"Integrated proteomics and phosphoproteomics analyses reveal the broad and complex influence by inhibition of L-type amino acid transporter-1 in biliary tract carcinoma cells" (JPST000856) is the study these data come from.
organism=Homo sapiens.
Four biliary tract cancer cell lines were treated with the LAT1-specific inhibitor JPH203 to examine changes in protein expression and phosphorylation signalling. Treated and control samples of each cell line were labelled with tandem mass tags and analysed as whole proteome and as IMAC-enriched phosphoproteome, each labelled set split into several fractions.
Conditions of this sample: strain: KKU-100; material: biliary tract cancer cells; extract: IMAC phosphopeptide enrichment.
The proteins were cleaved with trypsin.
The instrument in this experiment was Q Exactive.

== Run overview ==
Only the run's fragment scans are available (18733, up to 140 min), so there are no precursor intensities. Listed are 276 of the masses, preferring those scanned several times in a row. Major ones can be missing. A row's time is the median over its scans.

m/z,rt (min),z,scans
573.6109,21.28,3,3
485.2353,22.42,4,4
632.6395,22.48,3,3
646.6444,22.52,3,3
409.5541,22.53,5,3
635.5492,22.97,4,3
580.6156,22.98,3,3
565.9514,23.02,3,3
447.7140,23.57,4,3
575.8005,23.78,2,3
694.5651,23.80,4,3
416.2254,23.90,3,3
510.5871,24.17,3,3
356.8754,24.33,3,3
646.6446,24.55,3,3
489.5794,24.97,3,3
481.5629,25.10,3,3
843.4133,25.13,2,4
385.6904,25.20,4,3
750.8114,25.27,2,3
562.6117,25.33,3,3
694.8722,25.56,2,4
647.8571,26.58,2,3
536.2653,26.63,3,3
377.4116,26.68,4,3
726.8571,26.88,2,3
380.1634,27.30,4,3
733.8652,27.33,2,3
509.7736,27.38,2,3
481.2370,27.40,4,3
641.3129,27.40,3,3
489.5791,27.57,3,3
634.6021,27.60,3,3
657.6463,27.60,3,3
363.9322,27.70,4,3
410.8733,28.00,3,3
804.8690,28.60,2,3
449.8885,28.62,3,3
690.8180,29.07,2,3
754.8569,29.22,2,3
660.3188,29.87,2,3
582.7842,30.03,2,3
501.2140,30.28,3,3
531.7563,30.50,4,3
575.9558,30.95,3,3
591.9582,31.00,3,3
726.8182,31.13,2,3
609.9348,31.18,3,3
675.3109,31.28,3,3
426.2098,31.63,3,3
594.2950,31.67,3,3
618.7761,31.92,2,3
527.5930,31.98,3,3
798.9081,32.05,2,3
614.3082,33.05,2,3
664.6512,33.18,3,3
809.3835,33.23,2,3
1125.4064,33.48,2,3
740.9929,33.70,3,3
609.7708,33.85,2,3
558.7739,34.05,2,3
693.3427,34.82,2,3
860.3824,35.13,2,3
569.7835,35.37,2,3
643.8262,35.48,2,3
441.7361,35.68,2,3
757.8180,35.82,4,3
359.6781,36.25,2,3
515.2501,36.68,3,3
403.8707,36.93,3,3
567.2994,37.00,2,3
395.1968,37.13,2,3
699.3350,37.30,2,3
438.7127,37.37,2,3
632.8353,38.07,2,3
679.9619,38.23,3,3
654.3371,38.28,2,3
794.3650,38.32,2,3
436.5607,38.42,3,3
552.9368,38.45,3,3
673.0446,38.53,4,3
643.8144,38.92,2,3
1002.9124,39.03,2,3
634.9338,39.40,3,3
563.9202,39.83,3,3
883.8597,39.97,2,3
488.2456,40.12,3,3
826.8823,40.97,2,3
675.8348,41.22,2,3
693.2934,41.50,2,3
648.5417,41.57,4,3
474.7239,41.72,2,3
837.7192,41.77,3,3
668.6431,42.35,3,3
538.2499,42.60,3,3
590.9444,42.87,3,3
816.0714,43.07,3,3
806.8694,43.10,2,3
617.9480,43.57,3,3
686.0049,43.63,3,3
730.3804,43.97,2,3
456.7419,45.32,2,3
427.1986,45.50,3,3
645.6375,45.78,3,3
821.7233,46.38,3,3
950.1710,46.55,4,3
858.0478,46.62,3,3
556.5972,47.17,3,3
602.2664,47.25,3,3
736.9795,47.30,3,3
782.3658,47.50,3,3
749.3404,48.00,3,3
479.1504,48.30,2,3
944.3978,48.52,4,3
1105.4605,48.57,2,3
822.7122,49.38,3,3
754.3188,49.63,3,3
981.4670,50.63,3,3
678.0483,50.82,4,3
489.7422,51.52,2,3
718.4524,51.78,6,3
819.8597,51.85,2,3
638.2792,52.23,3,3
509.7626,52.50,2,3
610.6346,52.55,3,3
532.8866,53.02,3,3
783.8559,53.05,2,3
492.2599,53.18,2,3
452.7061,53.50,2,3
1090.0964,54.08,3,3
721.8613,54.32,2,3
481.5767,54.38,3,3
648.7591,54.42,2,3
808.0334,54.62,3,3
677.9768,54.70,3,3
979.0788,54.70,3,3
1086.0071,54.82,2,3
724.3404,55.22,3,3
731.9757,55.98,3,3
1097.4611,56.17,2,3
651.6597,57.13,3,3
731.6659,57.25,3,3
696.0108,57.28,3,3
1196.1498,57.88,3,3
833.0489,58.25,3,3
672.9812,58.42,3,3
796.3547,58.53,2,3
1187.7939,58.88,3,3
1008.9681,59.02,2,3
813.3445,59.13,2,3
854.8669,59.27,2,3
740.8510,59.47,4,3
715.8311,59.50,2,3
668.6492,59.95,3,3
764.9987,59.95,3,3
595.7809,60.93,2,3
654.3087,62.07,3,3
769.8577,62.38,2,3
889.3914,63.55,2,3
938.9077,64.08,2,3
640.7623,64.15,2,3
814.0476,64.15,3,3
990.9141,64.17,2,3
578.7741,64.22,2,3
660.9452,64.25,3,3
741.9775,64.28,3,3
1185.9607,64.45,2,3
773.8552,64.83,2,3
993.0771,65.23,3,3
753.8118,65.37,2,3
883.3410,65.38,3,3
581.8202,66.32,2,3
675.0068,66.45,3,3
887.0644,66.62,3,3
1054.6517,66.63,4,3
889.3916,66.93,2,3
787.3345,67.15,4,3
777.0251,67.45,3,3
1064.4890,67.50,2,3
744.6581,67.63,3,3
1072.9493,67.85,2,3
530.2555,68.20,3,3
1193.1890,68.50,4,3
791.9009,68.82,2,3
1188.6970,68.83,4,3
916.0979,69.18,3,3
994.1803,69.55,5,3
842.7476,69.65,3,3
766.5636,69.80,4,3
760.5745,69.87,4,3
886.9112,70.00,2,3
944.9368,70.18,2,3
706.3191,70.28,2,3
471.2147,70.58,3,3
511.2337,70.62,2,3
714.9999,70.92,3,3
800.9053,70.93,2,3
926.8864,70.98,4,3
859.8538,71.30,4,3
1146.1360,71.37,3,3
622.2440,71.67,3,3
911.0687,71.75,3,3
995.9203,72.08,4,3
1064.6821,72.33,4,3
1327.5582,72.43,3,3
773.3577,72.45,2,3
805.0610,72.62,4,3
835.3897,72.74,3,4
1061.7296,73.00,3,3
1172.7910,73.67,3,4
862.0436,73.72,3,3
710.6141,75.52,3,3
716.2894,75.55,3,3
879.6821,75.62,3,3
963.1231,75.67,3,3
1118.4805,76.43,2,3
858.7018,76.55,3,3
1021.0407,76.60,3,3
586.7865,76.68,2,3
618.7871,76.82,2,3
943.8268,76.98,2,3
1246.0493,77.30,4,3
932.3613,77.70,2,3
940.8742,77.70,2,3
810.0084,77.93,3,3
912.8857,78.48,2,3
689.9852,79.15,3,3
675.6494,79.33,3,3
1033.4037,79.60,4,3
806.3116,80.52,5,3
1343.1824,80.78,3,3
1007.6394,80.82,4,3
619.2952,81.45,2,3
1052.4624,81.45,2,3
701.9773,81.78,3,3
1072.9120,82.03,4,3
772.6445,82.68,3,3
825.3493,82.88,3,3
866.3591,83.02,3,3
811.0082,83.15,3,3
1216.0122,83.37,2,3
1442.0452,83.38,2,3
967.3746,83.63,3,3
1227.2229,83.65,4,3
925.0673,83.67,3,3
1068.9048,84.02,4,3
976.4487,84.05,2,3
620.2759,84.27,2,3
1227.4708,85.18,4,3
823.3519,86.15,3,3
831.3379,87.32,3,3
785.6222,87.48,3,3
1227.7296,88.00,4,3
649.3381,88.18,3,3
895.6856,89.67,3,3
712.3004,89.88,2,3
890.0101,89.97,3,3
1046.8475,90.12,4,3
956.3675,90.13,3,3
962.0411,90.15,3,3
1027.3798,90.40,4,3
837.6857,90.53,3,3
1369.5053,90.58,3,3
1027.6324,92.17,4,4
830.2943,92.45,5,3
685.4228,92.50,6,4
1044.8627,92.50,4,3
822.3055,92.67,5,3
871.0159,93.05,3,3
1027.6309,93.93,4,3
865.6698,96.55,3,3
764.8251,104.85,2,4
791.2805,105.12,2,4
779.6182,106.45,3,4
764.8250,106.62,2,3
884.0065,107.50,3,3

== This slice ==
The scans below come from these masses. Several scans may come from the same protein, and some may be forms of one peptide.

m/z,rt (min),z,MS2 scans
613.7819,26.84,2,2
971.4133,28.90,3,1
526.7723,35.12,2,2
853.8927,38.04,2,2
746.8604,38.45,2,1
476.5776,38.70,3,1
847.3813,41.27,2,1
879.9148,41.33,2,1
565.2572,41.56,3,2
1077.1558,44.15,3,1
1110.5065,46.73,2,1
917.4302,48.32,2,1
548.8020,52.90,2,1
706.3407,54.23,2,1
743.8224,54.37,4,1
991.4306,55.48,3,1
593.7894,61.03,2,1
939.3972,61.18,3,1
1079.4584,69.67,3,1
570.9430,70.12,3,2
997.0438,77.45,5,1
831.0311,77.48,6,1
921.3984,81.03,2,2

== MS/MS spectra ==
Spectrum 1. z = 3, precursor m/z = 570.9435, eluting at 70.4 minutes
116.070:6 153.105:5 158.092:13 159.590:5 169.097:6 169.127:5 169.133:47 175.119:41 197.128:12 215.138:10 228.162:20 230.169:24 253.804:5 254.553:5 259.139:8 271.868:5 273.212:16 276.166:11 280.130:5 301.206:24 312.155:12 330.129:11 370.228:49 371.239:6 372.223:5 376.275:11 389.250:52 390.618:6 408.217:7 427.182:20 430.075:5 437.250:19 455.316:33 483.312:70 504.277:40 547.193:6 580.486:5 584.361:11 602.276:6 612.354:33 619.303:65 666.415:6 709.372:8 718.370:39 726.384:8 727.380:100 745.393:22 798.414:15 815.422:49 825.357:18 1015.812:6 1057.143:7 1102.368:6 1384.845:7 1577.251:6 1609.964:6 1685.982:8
What each peak is: 158.092 is y(1)-NH3, 169.097 is AP internal, 169.133 is PV-CO internal, 175.119 is y(1), 197.128 is PV internal, 215.138 is LT internal, 230.169 is whole tag, 259.139 is y(2)-NH3, 273.212 is a(1), 276.166 is y(2), 301.206 is b(1), 312.155 is PVD internal, 330.129 is VDD internal, 370.228 is b(2)-H3PO4, 371.239 is y(3)-H2O, 372.223 is y(3)-NH3, 389.250 is y(3), 408.217 is y(7)++, 427.182 is PVDD internal, 483.312 is b(3)-H3PO4, 504.277 is y(4), 602.276 is y(5)-NH3, 612.354 is b(4)-H3PO4, 619.303 is y(5), 718.370 is y(6), 727.380 is b(5)-H3PO4, 798.414 is b(6)-H3PO4, 815.422 is y(7), 825.357 is b(5)
Top hit: [TMT6plex]-AS[Phospho]LEDAPVDDLTR
Assignment confidence: 0.99

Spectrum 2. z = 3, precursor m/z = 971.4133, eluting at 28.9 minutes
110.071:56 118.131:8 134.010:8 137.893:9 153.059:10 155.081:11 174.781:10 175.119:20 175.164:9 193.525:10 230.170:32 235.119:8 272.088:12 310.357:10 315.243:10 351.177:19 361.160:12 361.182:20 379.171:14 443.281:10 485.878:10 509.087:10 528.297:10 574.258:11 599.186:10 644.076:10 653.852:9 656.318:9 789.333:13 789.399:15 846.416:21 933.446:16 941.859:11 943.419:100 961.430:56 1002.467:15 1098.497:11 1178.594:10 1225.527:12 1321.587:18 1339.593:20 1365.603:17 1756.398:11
What each peak is: 110.071 is imm(H), 155.081 is PG internal, 175.119 is y(1), 230.170 is whole tag, 235.119 is HP internal, 361.182 is y(3), 379.171 is HPGS internal, 443.281 is a(3), 528.297 is b(4), 574.258 is y(6)-H2O, 789.399 is b(7), 846.416 is b(8), 933.446 is b(9), 943.419 is y(10)-H2O, 961.430 is y(10), 1002.467 is b(10)-H2O, 1098.497 is y(11), 1321.587 is y(14)-H3PO4, 1365.603 is b(14)
Top hit: [TMT6plex]-PGSGSSSGSSNSGSQPGS[Phospho]HPGSQSGSGER
Assignment confidence: 0.35
Competing matches: [TMT6plex]-PGSGSSSGSSNSGSQPGSHPGSQSGS[Phospho]GER (prob. 0.15); [TMT6plex]-PGSGSSSGSSNS[Phospho]GSQPGSHPGSQSGSGER (prob. 0.10); [TMT6plex]-PGSGSSSGSSNSGS[Phospho]QPGSHPGSQSGSGER (prob. 0.10)

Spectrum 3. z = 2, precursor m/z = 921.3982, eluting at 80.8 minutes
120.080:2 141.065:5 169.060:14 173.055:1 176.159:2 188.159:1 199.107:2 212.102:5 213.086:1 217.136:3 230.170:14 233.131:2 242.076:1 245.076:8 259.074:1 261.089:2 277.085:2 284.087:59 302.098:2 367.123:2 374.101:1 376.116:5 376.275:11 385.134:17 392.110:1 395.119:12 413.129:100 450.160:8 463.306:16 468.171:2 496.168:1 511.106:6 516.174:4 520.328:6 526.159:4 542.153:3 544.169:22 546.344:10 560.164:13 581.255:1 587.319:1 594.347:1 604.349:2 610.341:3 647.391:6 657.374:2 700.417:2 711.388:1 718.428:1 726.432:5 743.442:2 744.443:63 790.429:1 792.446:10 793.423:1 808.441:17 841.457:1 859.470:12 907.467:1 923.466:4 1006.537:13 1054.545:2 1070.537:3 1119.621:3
What each peak is: nothing assigned
Top hit: not identified

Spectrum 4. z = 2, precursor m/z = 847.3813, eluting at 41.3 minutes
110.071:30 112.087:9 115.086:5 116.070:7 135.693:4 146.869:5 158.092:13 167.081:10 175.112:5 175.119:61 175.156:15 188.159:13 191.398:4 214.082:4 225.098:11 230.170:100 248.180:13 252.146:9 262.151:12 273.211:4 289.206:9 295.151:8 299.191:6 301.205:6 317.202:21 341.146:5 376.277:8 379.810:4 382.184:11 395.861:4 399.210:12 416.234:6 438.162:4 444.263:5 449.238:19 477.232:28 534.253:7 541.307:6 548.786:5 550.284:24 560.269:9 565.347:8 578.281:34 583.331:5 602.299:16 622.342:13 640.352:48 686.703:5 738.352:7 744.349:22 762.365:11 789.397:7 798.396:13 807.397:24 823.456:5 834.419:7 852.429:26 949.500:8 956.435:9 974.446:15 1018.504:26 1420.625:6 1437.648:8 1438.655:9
What each peak is: 110.071 is imm(H), 112.087 is imm(R-NH3), 158.092 is y(1)-NH3, 175.119 is y(1), 225.098 is SH internal, 230.170 is whole tag, 289.206 is a(1), 295.151 is y(2)-NH3, 317.202 is b(1), 341.146 is PDQ internal, 382.184 is y(3)-NH3, 399.210 is y(3), 449.238 is a(2), 477.232 is b(2), 550.284 is a(3), 560.269 is b(3)-H2O, 578.281 is b(3), 622.342 is y(5)-H2O, 640.352 is y(5), 738.352 is y(6)-NH3, 744.349 is b(5)-H3PO4, 798.396 is parent-H3PO4++, 834.419 is y(7)-H2O, 852.429 is y(7), 956.435 is b(7)-H3PO4, 1018.504 is y(9)-H3PO4
Top hit: [TMT6plex]-SC[Carbamidomethyl]TPS[Phospho]PDQISHR
Assignment confidence: 0.99

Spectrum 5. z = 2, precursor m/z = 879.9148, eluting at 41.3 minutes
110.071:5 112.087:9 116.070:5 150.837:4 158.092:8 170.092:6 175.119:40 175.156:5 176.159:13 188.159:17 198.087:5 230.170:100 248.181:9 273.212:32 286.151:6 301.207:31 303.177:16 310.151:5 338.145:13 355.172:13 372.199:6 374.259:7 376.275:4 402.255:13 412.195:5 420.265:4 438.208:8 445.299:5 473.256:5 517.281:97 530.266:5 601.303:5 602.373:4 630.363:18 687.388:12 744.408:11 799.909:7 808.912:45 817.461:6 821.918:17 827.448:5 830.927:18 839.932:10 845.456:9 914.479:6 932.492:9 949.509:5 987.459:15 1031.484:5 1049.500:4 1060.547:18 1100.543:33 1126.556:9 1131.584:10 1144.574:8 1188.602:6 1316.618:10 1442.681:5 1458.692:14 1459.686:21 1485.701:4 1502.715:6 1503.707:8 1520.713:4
What each peak is: 112.087 is imm(R-NH3), 158.092 is y(1)-NH3, 175.119 is y(1), 230.170 is whole tag, 273.212 is a(1), 286.151 is y(2)-NH3, 301.207 is b(1), 303.177 is y(2), 372.199 is y(3)-H3PO4, 374.259 is a(2), 402.255 is b(2), 517.281 is b(3), 530.266 is y(5)-H3PO4, 601.303 is y(6)-H3PO4, 602.373 is a(4), 630.363 is b(4), 687.388 is b(5), 744.408 is b(6), 817.461 is a(7), 827.448 is b(7)-H2O, 830.927 is parent-H3PO4++, 845.456 is b(7), 914.479 is b(8)-H2O, 932.492 is b(8), 1031.484 is y(11)-H3PO4, 1060.547 is b(9), 1131.584 is b(10), 1144.574 is y(12)-H3PO4, 1188.602 is b(11)
Top hit: [TMT6plex]-ATDLGGTSQAGTS[Phospho]QR
Assignment confidence: 0.95

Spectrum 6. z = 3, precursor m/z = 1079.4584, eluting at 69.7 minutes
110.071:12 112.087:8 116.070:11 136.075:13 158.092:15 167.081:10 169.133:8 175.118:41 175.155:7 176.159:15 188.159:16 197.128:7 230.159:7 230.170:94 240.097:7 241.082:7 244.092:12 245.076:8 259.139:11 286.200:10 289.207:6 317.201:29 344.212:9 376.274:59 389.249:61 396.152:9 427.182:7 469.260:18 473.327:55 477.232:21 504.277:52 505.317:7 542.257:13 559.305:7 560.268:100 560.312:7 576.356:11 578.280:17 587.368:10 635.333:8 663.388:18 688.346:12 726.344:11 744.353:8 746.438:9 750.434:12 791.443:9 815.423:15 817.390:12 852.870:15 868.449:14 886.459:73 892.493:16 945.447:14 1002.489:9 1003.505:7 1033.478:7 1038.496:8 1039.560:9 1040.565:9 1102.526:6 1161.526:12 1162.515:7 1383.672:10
Relative to scan 1, the neutral mass is about 1525.54 Da heavier. Shared peaks include scan 1's y(1), y(3), y(4) and y(7).
What each peak is: 110.071 is imm(H), 112.087 is imm(R-NH3), 158.092 is y(1)-NH3, 169.133 is PV-CO internal, 175.118 is y(1), 197.128 is PV internal, 230.170 is whole tag, 244.092 is DQ internal, 245.076 is ED internal, 259.139 is y(2)-NH3, 289.207 is a(1), 317.201 is b(1), 389.249 is y(3), 427.182 is PVDD internal, 477.232 is b(2), 504.277 is y(4), 560.268 is b(3)-H2O, 578.280 is b(3), 744.353 is b(5)-H3PO4, 815.423 is y(7), 868.449 is y(8)-H2O, 886.459 is y(8), 1383.672 is y(13)-H3PO4
Top hit: [TMT6plex]-SC[Carbamidomethyl]TPS[Phospho]PDQIS[Phospho]HRAS[Phospho]LEDAPVDDLTR
Assignment confidence: 0.75
Competing matches: [TMT6plex]-SC[Carbamidomethyl]T[Phospho]PSPDQIS[Phospho]HRAS[Phospho]LEDAPVDDLTR (prob. 0.05)

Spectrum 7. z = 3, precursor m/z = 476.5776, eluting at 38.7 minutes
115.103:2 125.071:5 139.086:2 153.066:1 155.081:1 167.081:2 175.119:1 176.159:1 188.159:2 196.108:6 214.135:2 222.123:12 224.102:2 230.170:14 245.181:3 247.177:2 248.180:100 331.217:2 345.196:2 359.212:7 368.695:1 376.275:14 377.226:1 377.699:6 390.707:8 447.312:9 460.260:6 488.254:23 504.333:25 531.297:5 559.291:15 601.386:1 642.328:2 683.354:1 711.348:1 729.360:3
What each peak is: 230.170 is whole tag, 331.217 is a(1), 359.212 is b(1), 376.275 is y(1), 447.312 is y(2), 460.260 is a(2), 488.254 is b(2), 504.333 is y(3), 531.297 is a(3), 559.291 is b(3), 601.386 is y(4), 642.328 is b(4)-H2O, 729.360 is b(5)-H3PO4
Top hit: [TMT6plex]-EEATS[Phospho]PGAK[TMT6plex]
Assignment confidence: 0.80
Competing matches: [TMT6plex]-EEAT[Phospho]SPGAK[TMT6plex] (prob. 0.20)

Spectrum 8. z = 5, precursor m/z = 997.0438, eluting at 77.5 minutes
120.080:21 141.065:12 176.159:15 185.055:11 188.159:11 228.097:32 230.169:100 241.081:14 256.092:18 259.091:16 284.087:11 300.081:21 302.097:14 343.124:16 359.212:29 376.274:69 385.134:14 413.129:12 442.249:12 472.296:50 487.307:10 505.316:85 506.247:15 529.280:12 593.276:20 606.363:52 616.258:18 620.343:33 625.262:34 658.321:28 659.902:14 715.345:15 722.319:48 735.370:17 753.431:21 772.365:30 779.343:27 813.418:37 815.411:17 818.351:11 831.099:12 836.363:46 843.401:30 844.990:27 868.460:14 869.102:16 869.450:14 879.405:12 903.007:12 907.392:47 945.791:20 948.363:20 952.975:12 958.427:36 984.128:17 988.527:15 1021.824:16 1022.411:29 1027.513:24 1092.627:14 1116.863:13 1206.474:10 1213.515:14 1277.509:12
What each peak is: 230.169 is whole tag, 241.081 is EE-H2O internal, 259.091 is EE internal, 302.097 is ADD internal, 376.274 is y(1), 442.249 is b(2)-CH4SO, 487.307 is y(2)-H2O, 505.316 is y(2), 506.247 is b(2), 529.280 is b(3)-CH4SO, 593.276 is b(3), 620.343 is y(3), 658.321 is b(4)-CH4SO, 659.902 is y(7)++, 715.345 is b(5)-CH4SO, 722.319 is b(4), 735.370 is y(4), 772.365 is b(6)-CH4SO, 779.343 is b(5), 818.351 is b(6)-H2O, 836.363 is b(6), 843.401 is b(7)-CH4SO, 844.990 is y(10)++, 869.102 is y(18)+++, 879.405 is a(7), 907.392 is b(7), 945.791 is y(20)+++, 958.427 is b(8)-CH4SO, 984.128 is y(21)+++, 988.527 is y(13)++, 1021.824 is y(22)+++, 1092.627 is y(5), 1116.863 is y(25)+++, 1206.474 is b(10)-H3PO4, 1277.509 is b(11)-H3PO4
Top hit: [TMT6plex]-M[Oxidation]ESEGGADDS[Phospho]AEEGDLLDDDDNEDRGDDQLELIK[TMT6plex]DDEK[TMT6plex]
Assignment confidence: 0.98

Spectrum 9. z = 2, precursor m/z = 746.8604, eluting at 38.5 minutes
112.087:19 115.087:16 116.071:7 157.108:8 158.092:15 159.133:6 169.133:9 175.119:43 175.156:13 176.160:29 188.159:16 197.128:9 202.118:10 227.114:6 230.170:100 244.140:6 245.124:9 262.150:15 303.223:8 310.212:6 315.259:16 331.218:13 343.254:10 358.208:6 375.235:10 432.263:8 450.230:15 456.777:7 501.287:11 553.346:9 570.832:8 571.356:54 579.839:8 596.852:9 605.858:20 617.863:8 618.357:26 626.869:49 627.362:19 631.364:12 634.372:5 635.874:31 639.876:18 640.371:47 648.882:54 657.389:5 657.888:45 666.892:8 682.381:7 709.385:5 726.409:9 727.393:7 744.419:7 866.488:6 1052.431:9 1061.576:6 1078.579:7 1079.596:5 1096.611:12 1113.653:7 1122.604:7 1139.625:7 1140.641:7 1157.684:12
What each peak is: 112.087 is imm(R-NH3), 157.108 is y(1)-H2O, 158.092 is y(1)-NH3, 175.119 is y(1), 230.170 is whole tag, 244.140 is y(2)-H2O, 245.124 is y(2)-NH3, 262.150 is y(2), 303.223 is a(1), 310.212 is PVL internal, 331.218 is b(1), 358.208 is y(3)-NH3, 375.235 is y(3), 432.263 is b(2), 501.287 is b(3)-H3PO4, 553.346 is y(5)-H2O, 571.356 is y(5), 640.371 is y(6)-H3PO4, 657.389 is b(4)-H3PO4
Top hit: [TMT6plex]-TTS[Phospho]RS[Phospho]PVLSR
Assignment confidence: 0.90
Competing matches: [TMT6plex]-TT[Phospho]SRS[Phospho]PVLSR (prob. 0.10)

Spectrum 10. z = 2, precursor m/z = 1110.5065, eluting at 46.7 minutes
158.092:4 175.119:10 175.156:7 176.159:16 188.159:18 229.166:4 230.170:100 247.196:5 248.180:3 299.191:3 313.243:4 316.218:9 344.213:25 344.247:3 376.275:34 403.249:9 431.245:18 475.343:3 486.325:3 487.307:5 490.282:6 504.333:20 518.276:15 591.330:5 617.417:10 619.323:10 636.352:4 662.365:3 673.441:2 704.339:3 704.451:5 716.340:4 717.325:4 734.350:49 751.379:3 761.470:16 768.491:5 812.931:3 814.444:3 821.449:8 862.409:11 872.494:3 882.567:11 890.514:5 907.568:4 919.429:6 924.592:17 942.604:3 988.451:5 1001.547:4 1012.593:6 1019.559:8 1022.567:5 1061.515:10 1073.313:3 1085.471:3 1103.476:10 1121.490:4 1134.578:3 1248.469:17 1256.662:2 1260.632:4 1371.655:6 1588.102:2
What each peak is: 230.170 is whole tag, 316.218 is a(1), 344.213 is b(1), 376.275 is y(1), 403.249 is a(2), 431.245 is b(2), 486.325 is y(2)-H2O, 487.307 is y(2)-NH3, 490.282 is a(3), 504.333 is y(2), 518.276 is b(3), 591.330 is a(4), 617.417 is y(3), 619.323 is b(4), 704.451 is y(4), 716.340 is b(5)-H2O, 717.325 is b(5)-NH3, 734.350 is b(5), 761.470 is y(5), 862.409 is b(6), 890.514 is y(6), 919.429 is b(7), 988.451 is b(8)-H3PO4, 1001.547 is y(7)-H2O, 1019.559 is y(7), 1061.515 is parent-H3PO4++, 1103.476 is b(9)-H3PO4, 1134.578 is y(8), 1260.632 is y(10)-H3PO4
Top hit: [TMT6plex]-NSSTDQGS[Phospho]DEEGSLQK[TMT6plex]
Assignment confidence: 0.99

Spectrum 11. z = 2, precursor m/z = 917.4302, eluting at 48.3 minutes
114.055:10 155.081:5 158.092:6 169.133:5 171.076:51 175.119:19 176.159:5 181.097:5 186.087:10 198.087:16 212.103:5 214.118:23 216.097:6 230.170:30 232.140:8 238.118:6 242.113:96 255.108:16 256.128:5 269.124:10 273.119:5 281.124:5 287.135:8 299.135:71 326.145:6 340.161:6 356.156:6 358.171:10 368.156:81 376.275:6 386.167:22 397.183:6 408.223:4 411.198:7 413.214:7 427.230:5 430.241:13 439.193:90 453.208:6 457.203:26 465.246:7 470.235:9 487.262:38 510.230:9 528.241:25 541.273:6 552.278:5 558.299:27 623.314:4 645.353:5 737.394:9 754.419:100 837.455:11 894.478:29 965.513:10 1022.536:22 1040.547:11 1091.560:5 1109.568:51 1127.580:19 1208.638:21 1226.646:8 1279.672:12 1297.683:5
What each peak is: 114.055 is b(1), 155.081 is GP internal, 158.092 is y(1)-NH3, 171.076 is b(2), 175.119 is y(1), 186.087 is GAG internal, 198.087 is AGS-H2O internal, 214.118 is a(3), 216.097 is AGS internal, 232.140 is y(2), 238.118 is GPT-H2O internal, 242.113 is b(3), 256.128 is GPT internal, 273.119 is GAGS internal, 281.124 is b(4)-H2O, 287.135 is AGSA internal, 299.135 is b(4), 358.171 is a(5), 368.156 is b(5)-H2O, 386.167 is b(5), 413.214 is y(4)-NH3, 430.241 is y(4), 439.193 is b(6)-H2O, 457.203 is b(6), 470.235 is y(5)-NH3, 487.262 is y(5), 510.230 is b(7)-H2O, 528.241 is b(7), 541.273 is y(6)-NH3, 558.299 is y(6), 737.394 is y(8)-NH3, 754.419 is y(8), 837.455 is y(9)-H3PO4, 894.478 is y(10)-H3PO4, 965.513 is y(11)-H3PO4, 1022.536 is y(12)-H3PO4, 1109.568 is y(13)-H3PO4, 1208.638 is y(14)-H3PO4, 1279.672 is y(15)-H3PO4
Top hit: [Acetyl]-AGAGSAAVSGAGT[Phospho]PVAGPTGR
Assignment confidence: 0.99

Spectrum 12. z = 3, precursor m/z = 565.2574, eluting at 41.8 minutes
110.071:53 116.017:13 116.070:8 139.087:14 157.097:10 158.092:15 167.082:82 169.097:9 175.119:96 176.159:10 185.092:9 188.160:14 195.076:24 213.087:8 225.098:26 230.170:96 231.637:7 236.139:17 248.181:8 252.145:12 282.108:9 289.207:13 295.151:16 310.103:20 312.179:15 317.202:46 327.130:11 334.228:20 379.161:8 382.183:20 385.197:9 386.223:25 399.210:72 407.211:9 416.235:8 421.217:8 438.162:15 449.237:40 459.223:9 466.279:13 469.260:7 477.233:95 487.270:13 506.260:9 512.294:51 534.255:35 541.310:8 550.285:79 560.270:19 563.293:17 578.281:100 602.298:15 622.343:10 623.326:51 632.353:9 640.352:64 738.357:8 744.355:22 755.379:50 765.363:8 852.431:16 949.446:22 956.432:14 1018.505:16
The same neutral mass as scan 4, at another charge. Shared peaks include scan 4's b(1), b(2), b(3), y(1), y(3), y(5) and y(7).
What each peak is: 110.071 is imm(H), 158.092 is y(1)-NH3, 175.119 is y(1), 185.092 is PD-CO internal, 213.087 is PD internal, 225.098 is SH internal, 230.170 is whole tag, 289.207 is a(1), 295.151 is y(2)-NH3, 312.179 is y(2), 317.202 is b(1), 382.183 is y(3)-NH3, 399.210 is y(3), 449.237 is a(2), 459.223 is b(2)-H2O, 477.233 is b(2), 512.294 is y(4), 550.285 is a(3), 560.270 is b(3)-H2O, 578.281 is b(3), 622.343 is y(5)-H2O, 623.326 is y(5)-NH3, 640.352 is y(5), 738.357 is y(6)-NH3, 744.355 is b(5)-H3PO4, 755.379 is y(6), 852.431 is y(7), 956.432 is b(7)-H3PO4, 1018.505 is y(9)-H3PO4
Top hit: [TMT6plex]-SC[Carbamidomethyl]TPS[Phospho]PDQISHR
Assignment confidence: 0.95
Competing matches: [TMT6plex]-SC[Carbamidomethyl]T[Phospho]PSPDQISHR (prob. 0.05)

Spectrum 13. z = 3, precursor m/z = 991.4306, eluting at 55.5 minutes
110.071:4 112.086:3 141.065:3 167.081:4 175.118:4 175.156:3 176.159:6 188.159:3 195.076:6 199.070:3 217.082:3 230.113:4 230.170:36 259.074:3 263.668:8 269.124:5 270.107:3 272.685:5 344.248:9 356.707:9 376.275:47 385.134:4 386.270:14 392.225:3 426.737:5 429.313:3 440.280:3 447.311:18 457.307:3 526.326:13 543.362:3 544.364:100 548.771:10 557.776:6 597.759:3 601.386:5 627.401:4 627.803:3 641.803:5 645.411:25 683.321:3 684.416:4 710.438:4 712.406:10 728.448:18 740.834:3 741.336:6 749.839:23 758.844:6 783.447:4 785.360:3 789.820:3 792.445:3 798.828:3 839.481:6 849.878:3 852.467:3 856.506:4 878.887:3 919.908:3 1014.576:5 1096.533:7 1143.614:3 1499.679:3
What each peak is: 112.086 is imm(R-NH3), 199.070 is SE-H2O internal, 217.082 is SE internal, 230.113 is TQ internal, 230.170 is whole tag, 263.668 is b(3)-H3PO4++, 272.685 is y(3)++, 356.707 is b(4)-H3PO4++, 376.275 is y(1), 386.270 is b(1), 392.225 is b(5)-H3PO4++, 429.313 is a(2), 440.280 is b(2)-NH3, 447.311 is y(2), 457.307 is b(2), 526.326 is b(3)-H3PO4, 544.364 is y(3), 597.759 is b(8)-NH3++, 627.401 is y(4)-H2O, 645.411 is y(4), 712.406 is b(4)-H3PO4, 728.448 is y(5)-CH4SO, 783.447 is b(5)-H3PO4, 792.445 is y(5), 856.506 is y(6)-CH4SO, 1014.576 is y(8)-CH4SO, 1143.614 is y(9)-CH4SO
Top hit: [TMT6plex]-RAS[Phospho]WASENGET[Phospho]DAEGTQM[Oxidation]TPAK[TMT6plex] as its M+1 isotope
Assignment confidence: 0.40
Competing matches: [TMT6plex]-RAS[Phospho]WASENGETDAEGT[Phospho]QM[Oxidation]TPAK[TMT6plex] as its M+1 isotope (prob. 0.30); [TMT6plex]-RAS[Phospho]WAS[Phospho]ENGETDAEGTQM[Oxidation]TPAK[TMT6plex] as its M+1 isotope (prob. 0.20)

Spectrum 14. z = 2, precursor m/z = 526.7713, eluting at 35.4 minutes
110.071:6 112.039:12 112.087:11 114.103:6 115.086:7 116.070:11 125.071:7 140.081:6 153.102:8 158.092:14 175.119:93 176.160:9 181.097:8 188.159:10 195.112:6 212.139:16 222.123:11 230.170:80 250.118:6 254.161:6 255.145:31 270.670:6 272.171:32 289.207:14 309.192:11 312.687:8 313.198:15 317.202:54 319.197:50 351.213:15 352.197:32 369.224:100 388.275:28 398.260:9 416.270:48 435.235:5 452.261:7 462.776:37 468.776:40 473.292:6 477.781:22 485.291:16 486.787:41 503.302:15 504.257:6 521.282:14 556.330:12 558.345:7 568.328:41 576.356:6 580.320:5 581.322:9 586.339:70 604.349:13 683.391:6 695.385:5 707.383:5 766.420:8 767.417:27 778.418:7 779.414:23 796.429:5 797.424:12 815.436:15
What each peak is: 112.087 is imm(R-NH3), 158.092 is y(1)-NH3, 175.119 is y(1), 195.112 is PP internal, 230.170 is whole tag, 254.161 is y(2)-H2O, 255.145 is y(2)-NH3, 272.171 is y(2), 289.207 is a(1), 317.202 is b(1), 351.213 is y(3)-H2O, 352.197 is y(3)-NH3, 369.224 is y(3), 388.275 is a(2), 398.260 is b(2)-H2O, 416.270 is b(2), 452.261 is y(4)-H3PO4, 477.781 is parent-H3PO4++, 485.291 is b(3)-H2O, 503.302 is b(3), 586.339 is b(4)-H3PO4, 683.391 is b(5)-H3PO4
Top hit: [TMT6plex]-SVST[Phospho]PPR
Assignment confidence: 0.98

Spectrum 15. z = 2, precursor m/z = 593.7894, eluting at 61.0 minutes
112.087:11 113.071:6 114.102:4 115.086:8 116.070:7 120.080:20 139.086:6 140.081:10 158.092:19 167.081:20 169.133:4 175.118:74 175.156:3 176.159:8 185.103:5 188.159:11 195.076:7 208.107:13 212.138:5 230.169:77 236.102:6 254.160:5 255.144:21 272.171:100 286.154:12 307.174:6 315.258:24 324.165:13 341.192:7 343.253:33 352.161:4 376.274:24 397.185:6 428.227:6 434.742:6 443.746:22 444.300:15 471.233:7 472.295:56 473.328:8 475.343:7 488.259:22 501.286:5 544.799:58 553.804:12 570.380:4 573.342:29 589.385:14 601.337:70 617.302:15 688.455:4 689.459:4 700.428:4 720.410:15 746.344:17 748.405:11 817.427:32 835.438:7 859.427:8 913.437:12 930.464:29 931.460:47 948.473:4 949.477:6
What each peak is: 112.087 is imm(R-NH3), 120.080 is imm(F), 158.092 is y(1)-NH3, 175.118 is y(1), 230.169 is whole tag, 254.160 is y(2)-H2O, 255.144 is y(2)-NH3, 272.171 is y(2), 315.258 is a(1), 341.192 is y(3)-H3PO4, 343.253 is b(1), 444.300 is a(2), 472.295 is b(2), 488.259 is y(4)-H3PO4, 544.799 is parent-H3PO4++, 573.342 is a(3), 601.337 is b(3), 617.302 is y(5)-H3PO4, 720.410 is a(4), 746.344 is y(6)-H3PO4, 748.405 is b(4), 817.427 is b(5)-H3PO4
Top hit: [TMT6plex]-LEEFS[Phospho]PR
Assignment confidence: 0.99

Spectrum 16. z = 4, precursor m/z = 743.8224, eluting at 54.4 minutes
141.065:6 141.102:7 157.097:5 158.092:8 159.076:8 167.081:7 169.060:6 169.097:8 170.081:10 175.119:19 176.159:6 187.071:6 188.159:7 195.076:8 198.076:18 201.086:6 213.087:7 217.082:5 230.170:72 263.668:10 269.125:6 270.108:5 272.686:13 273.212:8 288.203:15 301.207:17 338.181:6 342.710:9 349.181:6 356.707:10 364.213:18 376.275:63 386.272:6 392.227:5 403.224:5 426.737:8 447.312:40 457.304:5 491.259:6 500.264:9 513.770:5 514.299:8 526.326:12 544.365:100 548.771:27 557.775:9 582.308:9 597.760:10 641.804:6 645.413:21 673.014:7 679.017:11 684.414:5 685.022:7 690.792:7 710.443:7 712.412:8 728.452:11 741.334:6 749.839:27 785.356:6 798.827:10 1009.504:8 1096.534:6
What each peak is: 141.065 is AS-H2O internal, 141.102 is PA-CO internal, 159.076 is AS internal, 169.060 is GE-H2O internal, 169.097 is PA internal, 187.071 is GE internal, 201.086 is AE internal, 217.082 is SE internal, 230.170 is whole tag, 263.668 is b(3)-H3PO4++, 272.686 is y(3)++, 356.707 is b(4)-H3PO4++, 376.275 is y(1), 386.272 is b(1), 392.227 is b(5)-H3PO4++, 447.312 is y(2), 457.304 is b(2), 500.264 is b(7)-H3PO4++, 526.326 is b(3)-H3PO4, 544.365 is y(3), 557.775 is b(8)-H3PO4++, 597.760 is b(8)-H2O++, 645.413 is y(4), 690.792 is b(10)-H2O++, 712.412 is b(4)-H3PO4, 728.452 is y(5)-CH4SO, 798.827 is b(12)-H2O++
Top hit: [TMT6plex]-RAS[Phospho]WASEN[Deamidated]GETDAEGT[Phospho]QM[Oxidation]TPAK[TMT6plex]
Assignment confidence: 0.85

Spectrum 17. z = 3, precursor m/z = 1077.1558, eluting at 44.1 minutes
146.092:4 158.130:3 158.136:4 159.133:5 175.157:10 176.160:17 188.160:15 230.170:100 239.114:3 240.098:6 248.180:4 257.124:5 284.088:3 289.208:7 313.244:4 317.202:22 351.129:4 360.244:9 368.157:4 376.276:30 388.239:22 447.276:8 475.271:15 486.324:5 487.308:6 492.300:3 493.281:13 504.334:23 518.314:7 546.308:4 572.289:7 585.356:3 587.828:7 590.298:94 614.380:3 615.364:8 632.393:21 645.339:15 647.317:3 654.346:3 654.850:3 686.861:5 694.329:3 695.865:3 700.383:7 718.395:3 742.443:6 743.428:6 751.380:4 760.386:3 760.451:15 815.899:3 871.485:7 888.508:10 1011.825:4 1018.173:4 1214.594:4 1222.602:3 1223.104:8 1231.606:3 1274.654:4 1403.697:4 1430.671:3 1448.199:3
What each peak is: 230.170 is whole tag, 257.124 is QQ internal, 289.208 is a(1), 317.202 is b(1), 360.244 is a(2), 376.276 is y(1), 388.239 is b(2), 447.276 is a(3), 475.271 is b(3), 486.324 is y(2)-H2O, 487.308 is y(2)-NH3, 504.334 is y(2), 546.308 is b(7)++, 572.289 is b(4)-H2O, 587.828 is b(8)-H3PO4++, 590.298 is b(4), 614.380 is y(3)-H2O, 615.364 is y(3)-NH3, 632.393 is y(3), 645.339 is b(9)-H3PO4++, 647.317 is b(5), 694.329 is b(9)++, 742.443 is y(4)-H2O, 743.428 is y(4)-NH3, 760.451 is y(4), 871.485 is y(5)-NH3, 888.508 is y(5), 1274.654 is y(8), 1403.697 is y(9)
Top hit: [TMT6plex]-SASN[Deamidated]GSK[TMT6plex]T[Phospho]DT[Phospho]EEEEEQQQQQK[TMT6plex]
Assignment confidence: 0.90

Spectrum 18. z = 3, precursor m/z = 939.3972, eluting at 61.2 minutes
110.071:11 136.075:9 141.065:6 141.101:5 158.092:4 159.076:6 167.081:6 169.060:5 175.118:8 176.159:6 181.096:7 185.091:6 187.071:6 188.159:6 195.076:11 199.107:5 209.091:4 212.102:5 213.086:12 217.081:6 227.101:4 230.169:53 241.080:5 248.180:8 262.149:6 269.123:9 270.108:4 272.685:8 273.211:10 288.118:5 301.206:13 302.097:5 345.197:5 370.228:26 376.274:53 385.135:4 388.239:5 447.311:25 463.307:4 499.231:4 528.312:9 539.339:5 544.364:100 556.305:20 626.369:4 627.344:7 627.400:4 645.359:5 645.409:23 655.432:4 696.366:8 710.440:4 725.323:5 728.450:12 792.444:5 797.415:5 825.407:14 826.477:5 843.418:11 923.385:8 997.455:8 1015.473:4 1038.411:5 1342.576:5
What each peak is: 141.065 is AS-H2O internal, 159.076 is AS internal, 169.060 is GE-H2O internal, 181.096 is TP-H2O internal, 187.071 is GE internal, 199.107 is TP internal, 217.081 is SE internal, 230.169 is whole tag, 270.108 is ASE-H2O internal, 272.685 is y(3)++, 273.211 is a(1), 288.118 is ASE internal, 301.206 is b(1), 370.228 is b(2)-H3PO4, 376.274 is y(1), 447.311 is y(2), 544.364 is y(3), 556.305 is b(3)-H3PO4, 627.344 is b(4)-H3PO4, 627.400 is y(4)-H2O, 645.409 is y(4), 725.323 is b(4), 728.450 is y(5)-CH4SO, 792.444 is y(5), 843.418 is b(6)-H3PO4, 923.385 is b(6)-H2O, 1038.411 is b(7)-NH3
Top hit: [TMT6plex]-AS[Phospho]WASENGET[Phospho]DAEGTQM[Oxidation]TPAK[TMT6plex] as its M+1 isotope
Assignment confidence: 0.45
Competing matches: [TMT6plex]-ASWAS[Phospho]EN[Deamidated]GETDAEGT[Phospho]QM[Oxidation]TPAK[TMT6plex] (prob. 0.20); [TMT6plex]-AS[Phospho]WASENGETDAEGT[Phospho]QM[Oxidation]TPAK[TMT6plex] as its M+1 isotope (prob. 0.20); [TMT6plex]-AS[Phospho]WAS[Phospho]ENGETDAEGTQM[Oxidation]TPAK[TMT6plex] as its M+1 isotope (prob. 0.10)

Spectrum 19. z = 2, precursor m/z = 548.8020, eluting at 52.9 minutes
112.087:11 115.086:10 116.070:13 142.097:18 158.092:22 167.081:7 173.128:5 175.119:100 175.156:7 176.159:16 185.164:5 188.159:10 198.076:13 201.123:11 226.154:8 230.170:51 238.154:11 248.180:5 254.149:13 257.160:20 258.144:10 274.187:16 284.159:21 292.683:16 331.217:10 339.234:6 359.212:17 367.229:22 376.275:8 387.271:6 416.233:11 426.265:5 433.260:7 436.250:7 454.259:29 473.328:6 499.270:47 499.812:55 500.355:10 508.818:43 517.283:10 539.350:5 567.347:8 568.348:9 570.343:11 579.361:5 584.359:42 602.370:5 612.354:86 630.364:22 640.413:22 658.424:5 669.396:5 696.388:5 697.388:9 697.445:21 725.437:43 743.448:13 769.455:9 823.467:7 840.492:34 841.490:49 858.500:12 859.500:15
What each peak is: 112.087 is imm(R-NH3), 158.092 is y(1)-NH3, 175.119 is y(1), 230.170 is whole tag, 257.160 is y(2)-NH3, 274.187 is y(2), 331.217 is a(1), 359.212 is b(1), 387.271 is y(3), 416.233 is b(2), 499.270 is b(3)-H3PO4, 499.812 is parent-H3PO4++, 500.355 is y(4), 612.354 is b(4)-H3PO4, 640.413 is y(6)-H3PO4, 725.437 is b(5)-H3PO4
Top hit: [TMT6plex]-EGT[Phospho]LIVR
Assignment confidence: 0.99

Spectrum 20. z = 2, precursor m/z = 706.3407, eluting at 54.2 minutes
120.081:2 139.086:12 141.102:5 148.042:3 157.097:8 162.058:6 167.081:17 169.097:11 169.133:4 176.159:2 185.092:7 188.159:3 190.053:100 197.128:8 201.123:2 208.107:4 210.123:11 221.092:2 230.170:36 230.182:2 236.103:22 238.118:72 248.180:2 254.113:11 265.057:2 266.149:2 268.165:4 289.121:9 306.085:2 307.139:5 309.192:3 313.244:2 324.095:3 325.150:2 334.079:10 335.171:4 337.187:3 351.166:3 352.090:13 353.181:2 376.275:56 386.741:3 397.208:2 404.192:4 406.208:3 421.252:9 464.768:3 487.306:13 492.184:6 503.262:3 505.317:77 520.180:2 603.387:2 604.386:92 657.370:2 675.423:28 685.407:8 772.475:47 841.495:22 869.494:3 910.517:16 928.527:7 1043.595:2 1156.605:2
What each peak is: 141.102 is PA-CO internal, 157.097 is PS-CO internal, 162.058 is a(1), 167.081 is PS-H2O internal, 169.097 is PA internal, 169.133 is VP-CO internal, 185.092 is PS internal, 190.053 is b(1), 197.128 is VP internal, 230.170 is whole tag, 265.057 is S[Phospho]P internal, 268.165 is PAV internal, 289.121 is b(2), 334.079 is PSS[Phospho]-H2O internal, 352.090 is PSS[Phospho] internal, 376.275 is y(1), 386.741 is y(5)++, 397.208 is PAVE internal, 421.252 is y(6)-H3PO4++, 464.768 is y(7)-H3PO4++, 487.306 is y(2)-H2O, 505.317 is y(2), 520.180 is PSS[Phospho]PA internal, 604.386 is y(3), 675.423 is y(4), 772.475 is y(5), 841.495 is y(6)-H3PO4, 928.527 is y(7)-H3PO4
Top hit: [Acetyl]-M[Oxidation]VPSS[Phospho]PAVEK[TMT6plex]
Assignment confidence: 0.98

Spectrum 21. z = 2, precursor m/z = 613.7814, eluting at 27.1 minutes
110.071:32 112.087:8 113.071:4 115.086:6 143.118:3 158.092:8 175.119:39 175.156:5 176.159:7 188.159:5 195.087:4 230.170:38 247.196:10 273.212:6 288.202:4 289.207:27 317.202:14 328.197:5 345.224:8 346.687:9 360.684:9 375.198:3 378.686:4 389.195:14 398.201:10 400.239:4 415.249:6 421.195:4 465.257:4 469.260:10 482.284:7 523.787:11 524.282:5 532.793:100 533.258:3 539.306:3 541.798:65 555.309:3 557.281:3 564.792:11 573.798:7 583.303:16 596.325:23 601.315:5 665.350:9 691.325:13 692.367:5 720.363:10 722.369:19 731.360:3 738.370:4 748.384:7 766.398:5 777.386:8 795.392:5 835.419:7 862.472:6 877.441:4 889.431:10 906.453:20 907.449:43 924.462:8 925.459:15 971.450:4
What each peak is: 110.071 is imm(H), 112.087 is imm(R-NH3), 158.092 is y(1)-NH3, 175.119 is y(1), 230.170 is whole tag, 288.202 is y(2), 289.207 is a(1), 317.202 is b(1), 328.197 is y(3)-NH3, 345.224 is y(3), 400.239 is b(2)-CH4SO, 421.195 is b(7)-H3PO4++, 465.257 is y(4)-NH3, 482.284 is y(4), 533.258 is b(3)-H3PO4, 539.306 is y(5), 564.792 is parent-H3PO4++, 596.325 is y(6), 665.350 is y(7)-H3PO4
Top hit: [TMT6plex]-SM[Oxidation]S[Phospho]GGHGLR
Assignment confidence: 0.98

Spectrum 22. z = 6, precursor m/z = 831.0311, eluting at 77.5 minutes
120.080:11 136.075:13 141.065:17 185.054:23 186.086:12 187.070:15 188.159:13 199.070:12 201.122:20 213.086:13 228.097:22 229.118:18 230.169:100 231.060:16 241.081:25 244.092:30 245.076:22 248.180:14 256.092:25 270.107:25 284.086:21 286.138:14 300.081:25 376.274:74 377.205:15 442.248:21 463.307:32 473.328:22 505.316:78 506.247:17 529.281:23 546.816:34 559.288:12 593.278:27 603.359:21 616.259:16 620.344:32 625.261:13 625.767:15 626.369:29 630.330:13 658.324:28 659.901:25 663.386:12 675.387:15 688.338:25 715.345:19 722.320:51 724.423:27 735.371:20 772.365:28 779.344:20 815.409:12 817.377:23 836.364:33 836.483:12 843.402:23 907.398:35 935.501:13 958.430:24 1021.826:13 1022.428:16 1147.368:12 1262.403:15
Same neutral mass as scan 8, at another charge and at about the same time. The peaks in common include that scan's b(6), b(7), y(1), y(2), y(3), y(4), y(7)++ and y(22)+++.
What each peak is: 186.086 is GGA internal, 230.169 is whole tag, 244.092 is EGG internal, 286.138 is GDL internal, 376.274 is y(1), 377.205 is b(1), 442.248 is b(2)-CH4SO, 505.316 is y(2), 506.247 is b(2), 529.281 is b(3)-CH4SO, 546.816 is y(5)++, 593.278 is b(3), 603.359 is y(6)++, 620.344 is y(3), 658.324 is b(4)-CH4SO, 659.901 is y(7)++, 715.345 is b(5)-CH4SO, 722.320 is b(4), 724.423 is y(8)++, 735.371 is y(4), 772.365 is b(6)-CH4SO, 779.344 is b(5), 836.364 is b(6), 836.483 is y(10)-NH3++, 843.402 is b(7)-CH4SO, 907.398 is b(7), 958.430 is b(8)-CH4SO, 1021.826 is y(22)+++, 1022.428 is b(8)
Top hit: [TMT6plex]-M[Oxidation]ESEGGADDS[Phospho]AEEGDLLDDDDNEDRGDDQLELIK[TMT6plex]DDEK[TMT6plex]
Assignment confidence: 0.90

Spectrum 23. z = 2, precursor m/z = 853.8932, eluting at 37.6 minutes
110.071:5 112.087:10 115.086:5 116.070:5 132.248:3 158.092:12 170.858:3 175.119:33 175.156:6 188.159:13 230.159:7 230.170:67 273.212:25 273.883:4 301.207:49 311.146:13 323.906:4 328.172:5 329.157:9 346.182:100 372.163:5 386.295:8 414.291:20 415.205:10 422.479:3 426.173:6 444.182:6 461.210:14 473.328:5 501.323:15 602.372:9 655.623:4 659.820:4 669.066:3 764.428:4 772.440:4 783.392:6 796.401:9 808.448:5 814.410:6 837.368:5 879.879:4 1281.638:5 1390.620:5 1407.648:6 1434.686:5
What each peak is: 112.087 is imm(R-NH3), 158.092 is y(1)-NH3, 175.119 is y(1), 230.170 is whole tag, 273.212 is a(1), 301.207 is b(1), 328.172 is y(3)-H2O, 329.157 is y(3)-NH3, 346.182 is y(3), 386.295 is a(2), 414.291 is b(2), 444.182 is y(4)-NH3, 461.210 is y(4), 473.328 is a(3), 501.323 is b(3), 602.372 is b(4), 772.440 is b(6)-H3PO4, 837.368 is y(8), 1434.686 is b(13)-H3PO4
Top hit: [TMT6plex]-ALSTT[Phospho]SSSTTN[Deamidated]GNR
Assignment confidence: 0.85

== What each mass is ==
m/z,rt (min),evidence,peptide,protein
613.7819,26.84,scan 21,[TMT6plex]-SM[Oxidation]S[Phospho]GGHGLR,TSC2
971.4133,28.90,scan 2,[TMT6plex]-PGSGSSSGSSNSGSQPGS[Phospho]HPGSQSGSGER (only a guess),"MAP4K4, if the peptide is right"
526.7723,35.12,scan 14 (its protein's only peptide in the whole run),[TMT6plex]-SVST[Phospho]PPR,EXO1 (rests on one peptide)
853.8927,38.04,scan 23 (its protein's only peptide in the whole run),[TMT6plex]-ALSTT[Phospho]SSSTTN[Deamidated]GNR,CCM2 (rests on one peptide)
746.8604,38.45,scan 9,[TMT6plex]-TTS[Phospho]RS[Phospho]PVLSR (site uncertain),MAP4K4
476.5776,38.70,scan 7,[TMT6plex]-EEATS[Phospho]PGAK[TMT6plex] (site uncertain),TCF20
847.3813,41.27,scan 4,[TMT6plex]-SC[Carbamidomethyl]TPS[Phospho]PDQISHR,ZC3HAV1
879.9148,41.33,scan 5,[TMT6plex]-ATDLGGTSQAGTS[Phospho]QR,ZC3HAV1
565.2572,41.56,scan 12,[TMT6plex]-SC[Carbamidomethyl]TPS[Phospho]PDQISHR (site uncertain),ZC3HAV1
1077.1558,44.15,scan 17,[TMT6plex]-SASN[Deamidated]GSK[TMT6plex]T[Phospho]DT[Phospho]EEEEEQQQQQK[TMT6plex],TCF20
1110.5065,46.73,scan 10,[TMT6plex]-NSSTDQGS[Phospho]DEEGSLQK[TMT6plex],GTF3C1
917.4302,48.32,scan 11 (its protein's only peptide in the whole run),[Acetyl]-AGAGSAAVSGAGT[Phospho]PVAGPTGR,SNAPIN (rests on one peptide)
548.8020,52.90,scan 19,[TMT6plex]-EGT[Phospho]LIVR,MAP4K4 (or a close relative)
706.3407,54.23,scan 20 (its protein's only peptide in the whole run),[Acetyl]-M[Oxidation]VPSS[Phospho]PAVEK[TMT6plex],SLC19A1 (rests on one peptide)
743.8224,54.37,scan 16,[TMT6plex]-RAS[Phospho]WASEN[Deamidated]GETDAEGT[Phospho]QM[Oxidation]TPAK[TMT6plex],GTF3C1
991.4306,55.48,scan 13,[TMT6plex]-RAS[Phospho]WASENGET[Phospho]DAEGTQM[Oxidation]TPAK[TMT6plex] as its M+1 isotope (site uncertain),GTF3C1
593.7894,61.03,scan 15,[TMT6plex]-LEEFS[Phospho]PR,TCF20 (or a close relative)
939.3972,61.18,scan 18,[TMT6plex]-AS[Phospho]WASENGET[Phospho]DAEGTQM[Oxidation]TPAK[TMT6plex] as its M+1 isotope (modification uncertain),GTF3C1
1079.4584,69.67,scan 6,[TMT6plex]-SC[Carbamidomethyl]TPS[Phospho]PDQIS[Phospho]HRAS[Phospho]LEDAPVDDLTR (uncertain),"ZC3HAV1, if the peptide is right"
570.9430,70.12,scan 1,[TMT6plex]-AS[Phospho]LEDAPVDDLTR,ZC3HAV1
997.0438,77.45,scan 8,[TMT6plex]-M[Oxidation]ESEGGADDS[Phospho]AEEGDLLDDDDNEDRGDDQLELIK[TMT6plex]DDEK[TMT6plex],HNRNPC
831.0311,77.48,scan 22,[TMT6plex]-M[Oxidation]ESEGGADDS[Phospho]AEEGDLLDDDDNEDRGDDQLELIK[TMT6plex]DDEK[TMT6plex],HNRNPC
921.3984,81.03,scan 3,unlabelled,-

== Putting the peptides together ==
- Scans 1, 4, 5 and 12: 3 peptides of Zinc finger CCCH-type antiviral protein 1 (ZC3HAV1, Q7Z2W4). These scans cover residues 271-295 and 315-329 of its 902 residues. Scan 6 may belong here too.
- Scans 7, 15 and 17: 3 peptides of Transcription factor 20 (TCF20, Q9UGU0). These scans cover residues 27-33, 579-587 and 1755-1775 of its 1960 residues. 1 of the peptides could also come from a close relative.
- Scans 9 and 19: 2 peptides of Mitogen-activated protein kinase kinase kinase kinase 4 (MAP4K4, O95819). These scans cover residues 627-636 and 832-838 of its 1239 residues. 1 of the peptides could also come from a close relative. Scan 2 may belong here too.
- Scans 10, 13, 16 and 18: 3 peptides of General transcription factor 3C polypeptide 1 (GTF3C1, Q12789). These scans cover residues 1061-1076 and 1863-1884 of its 2109 residues.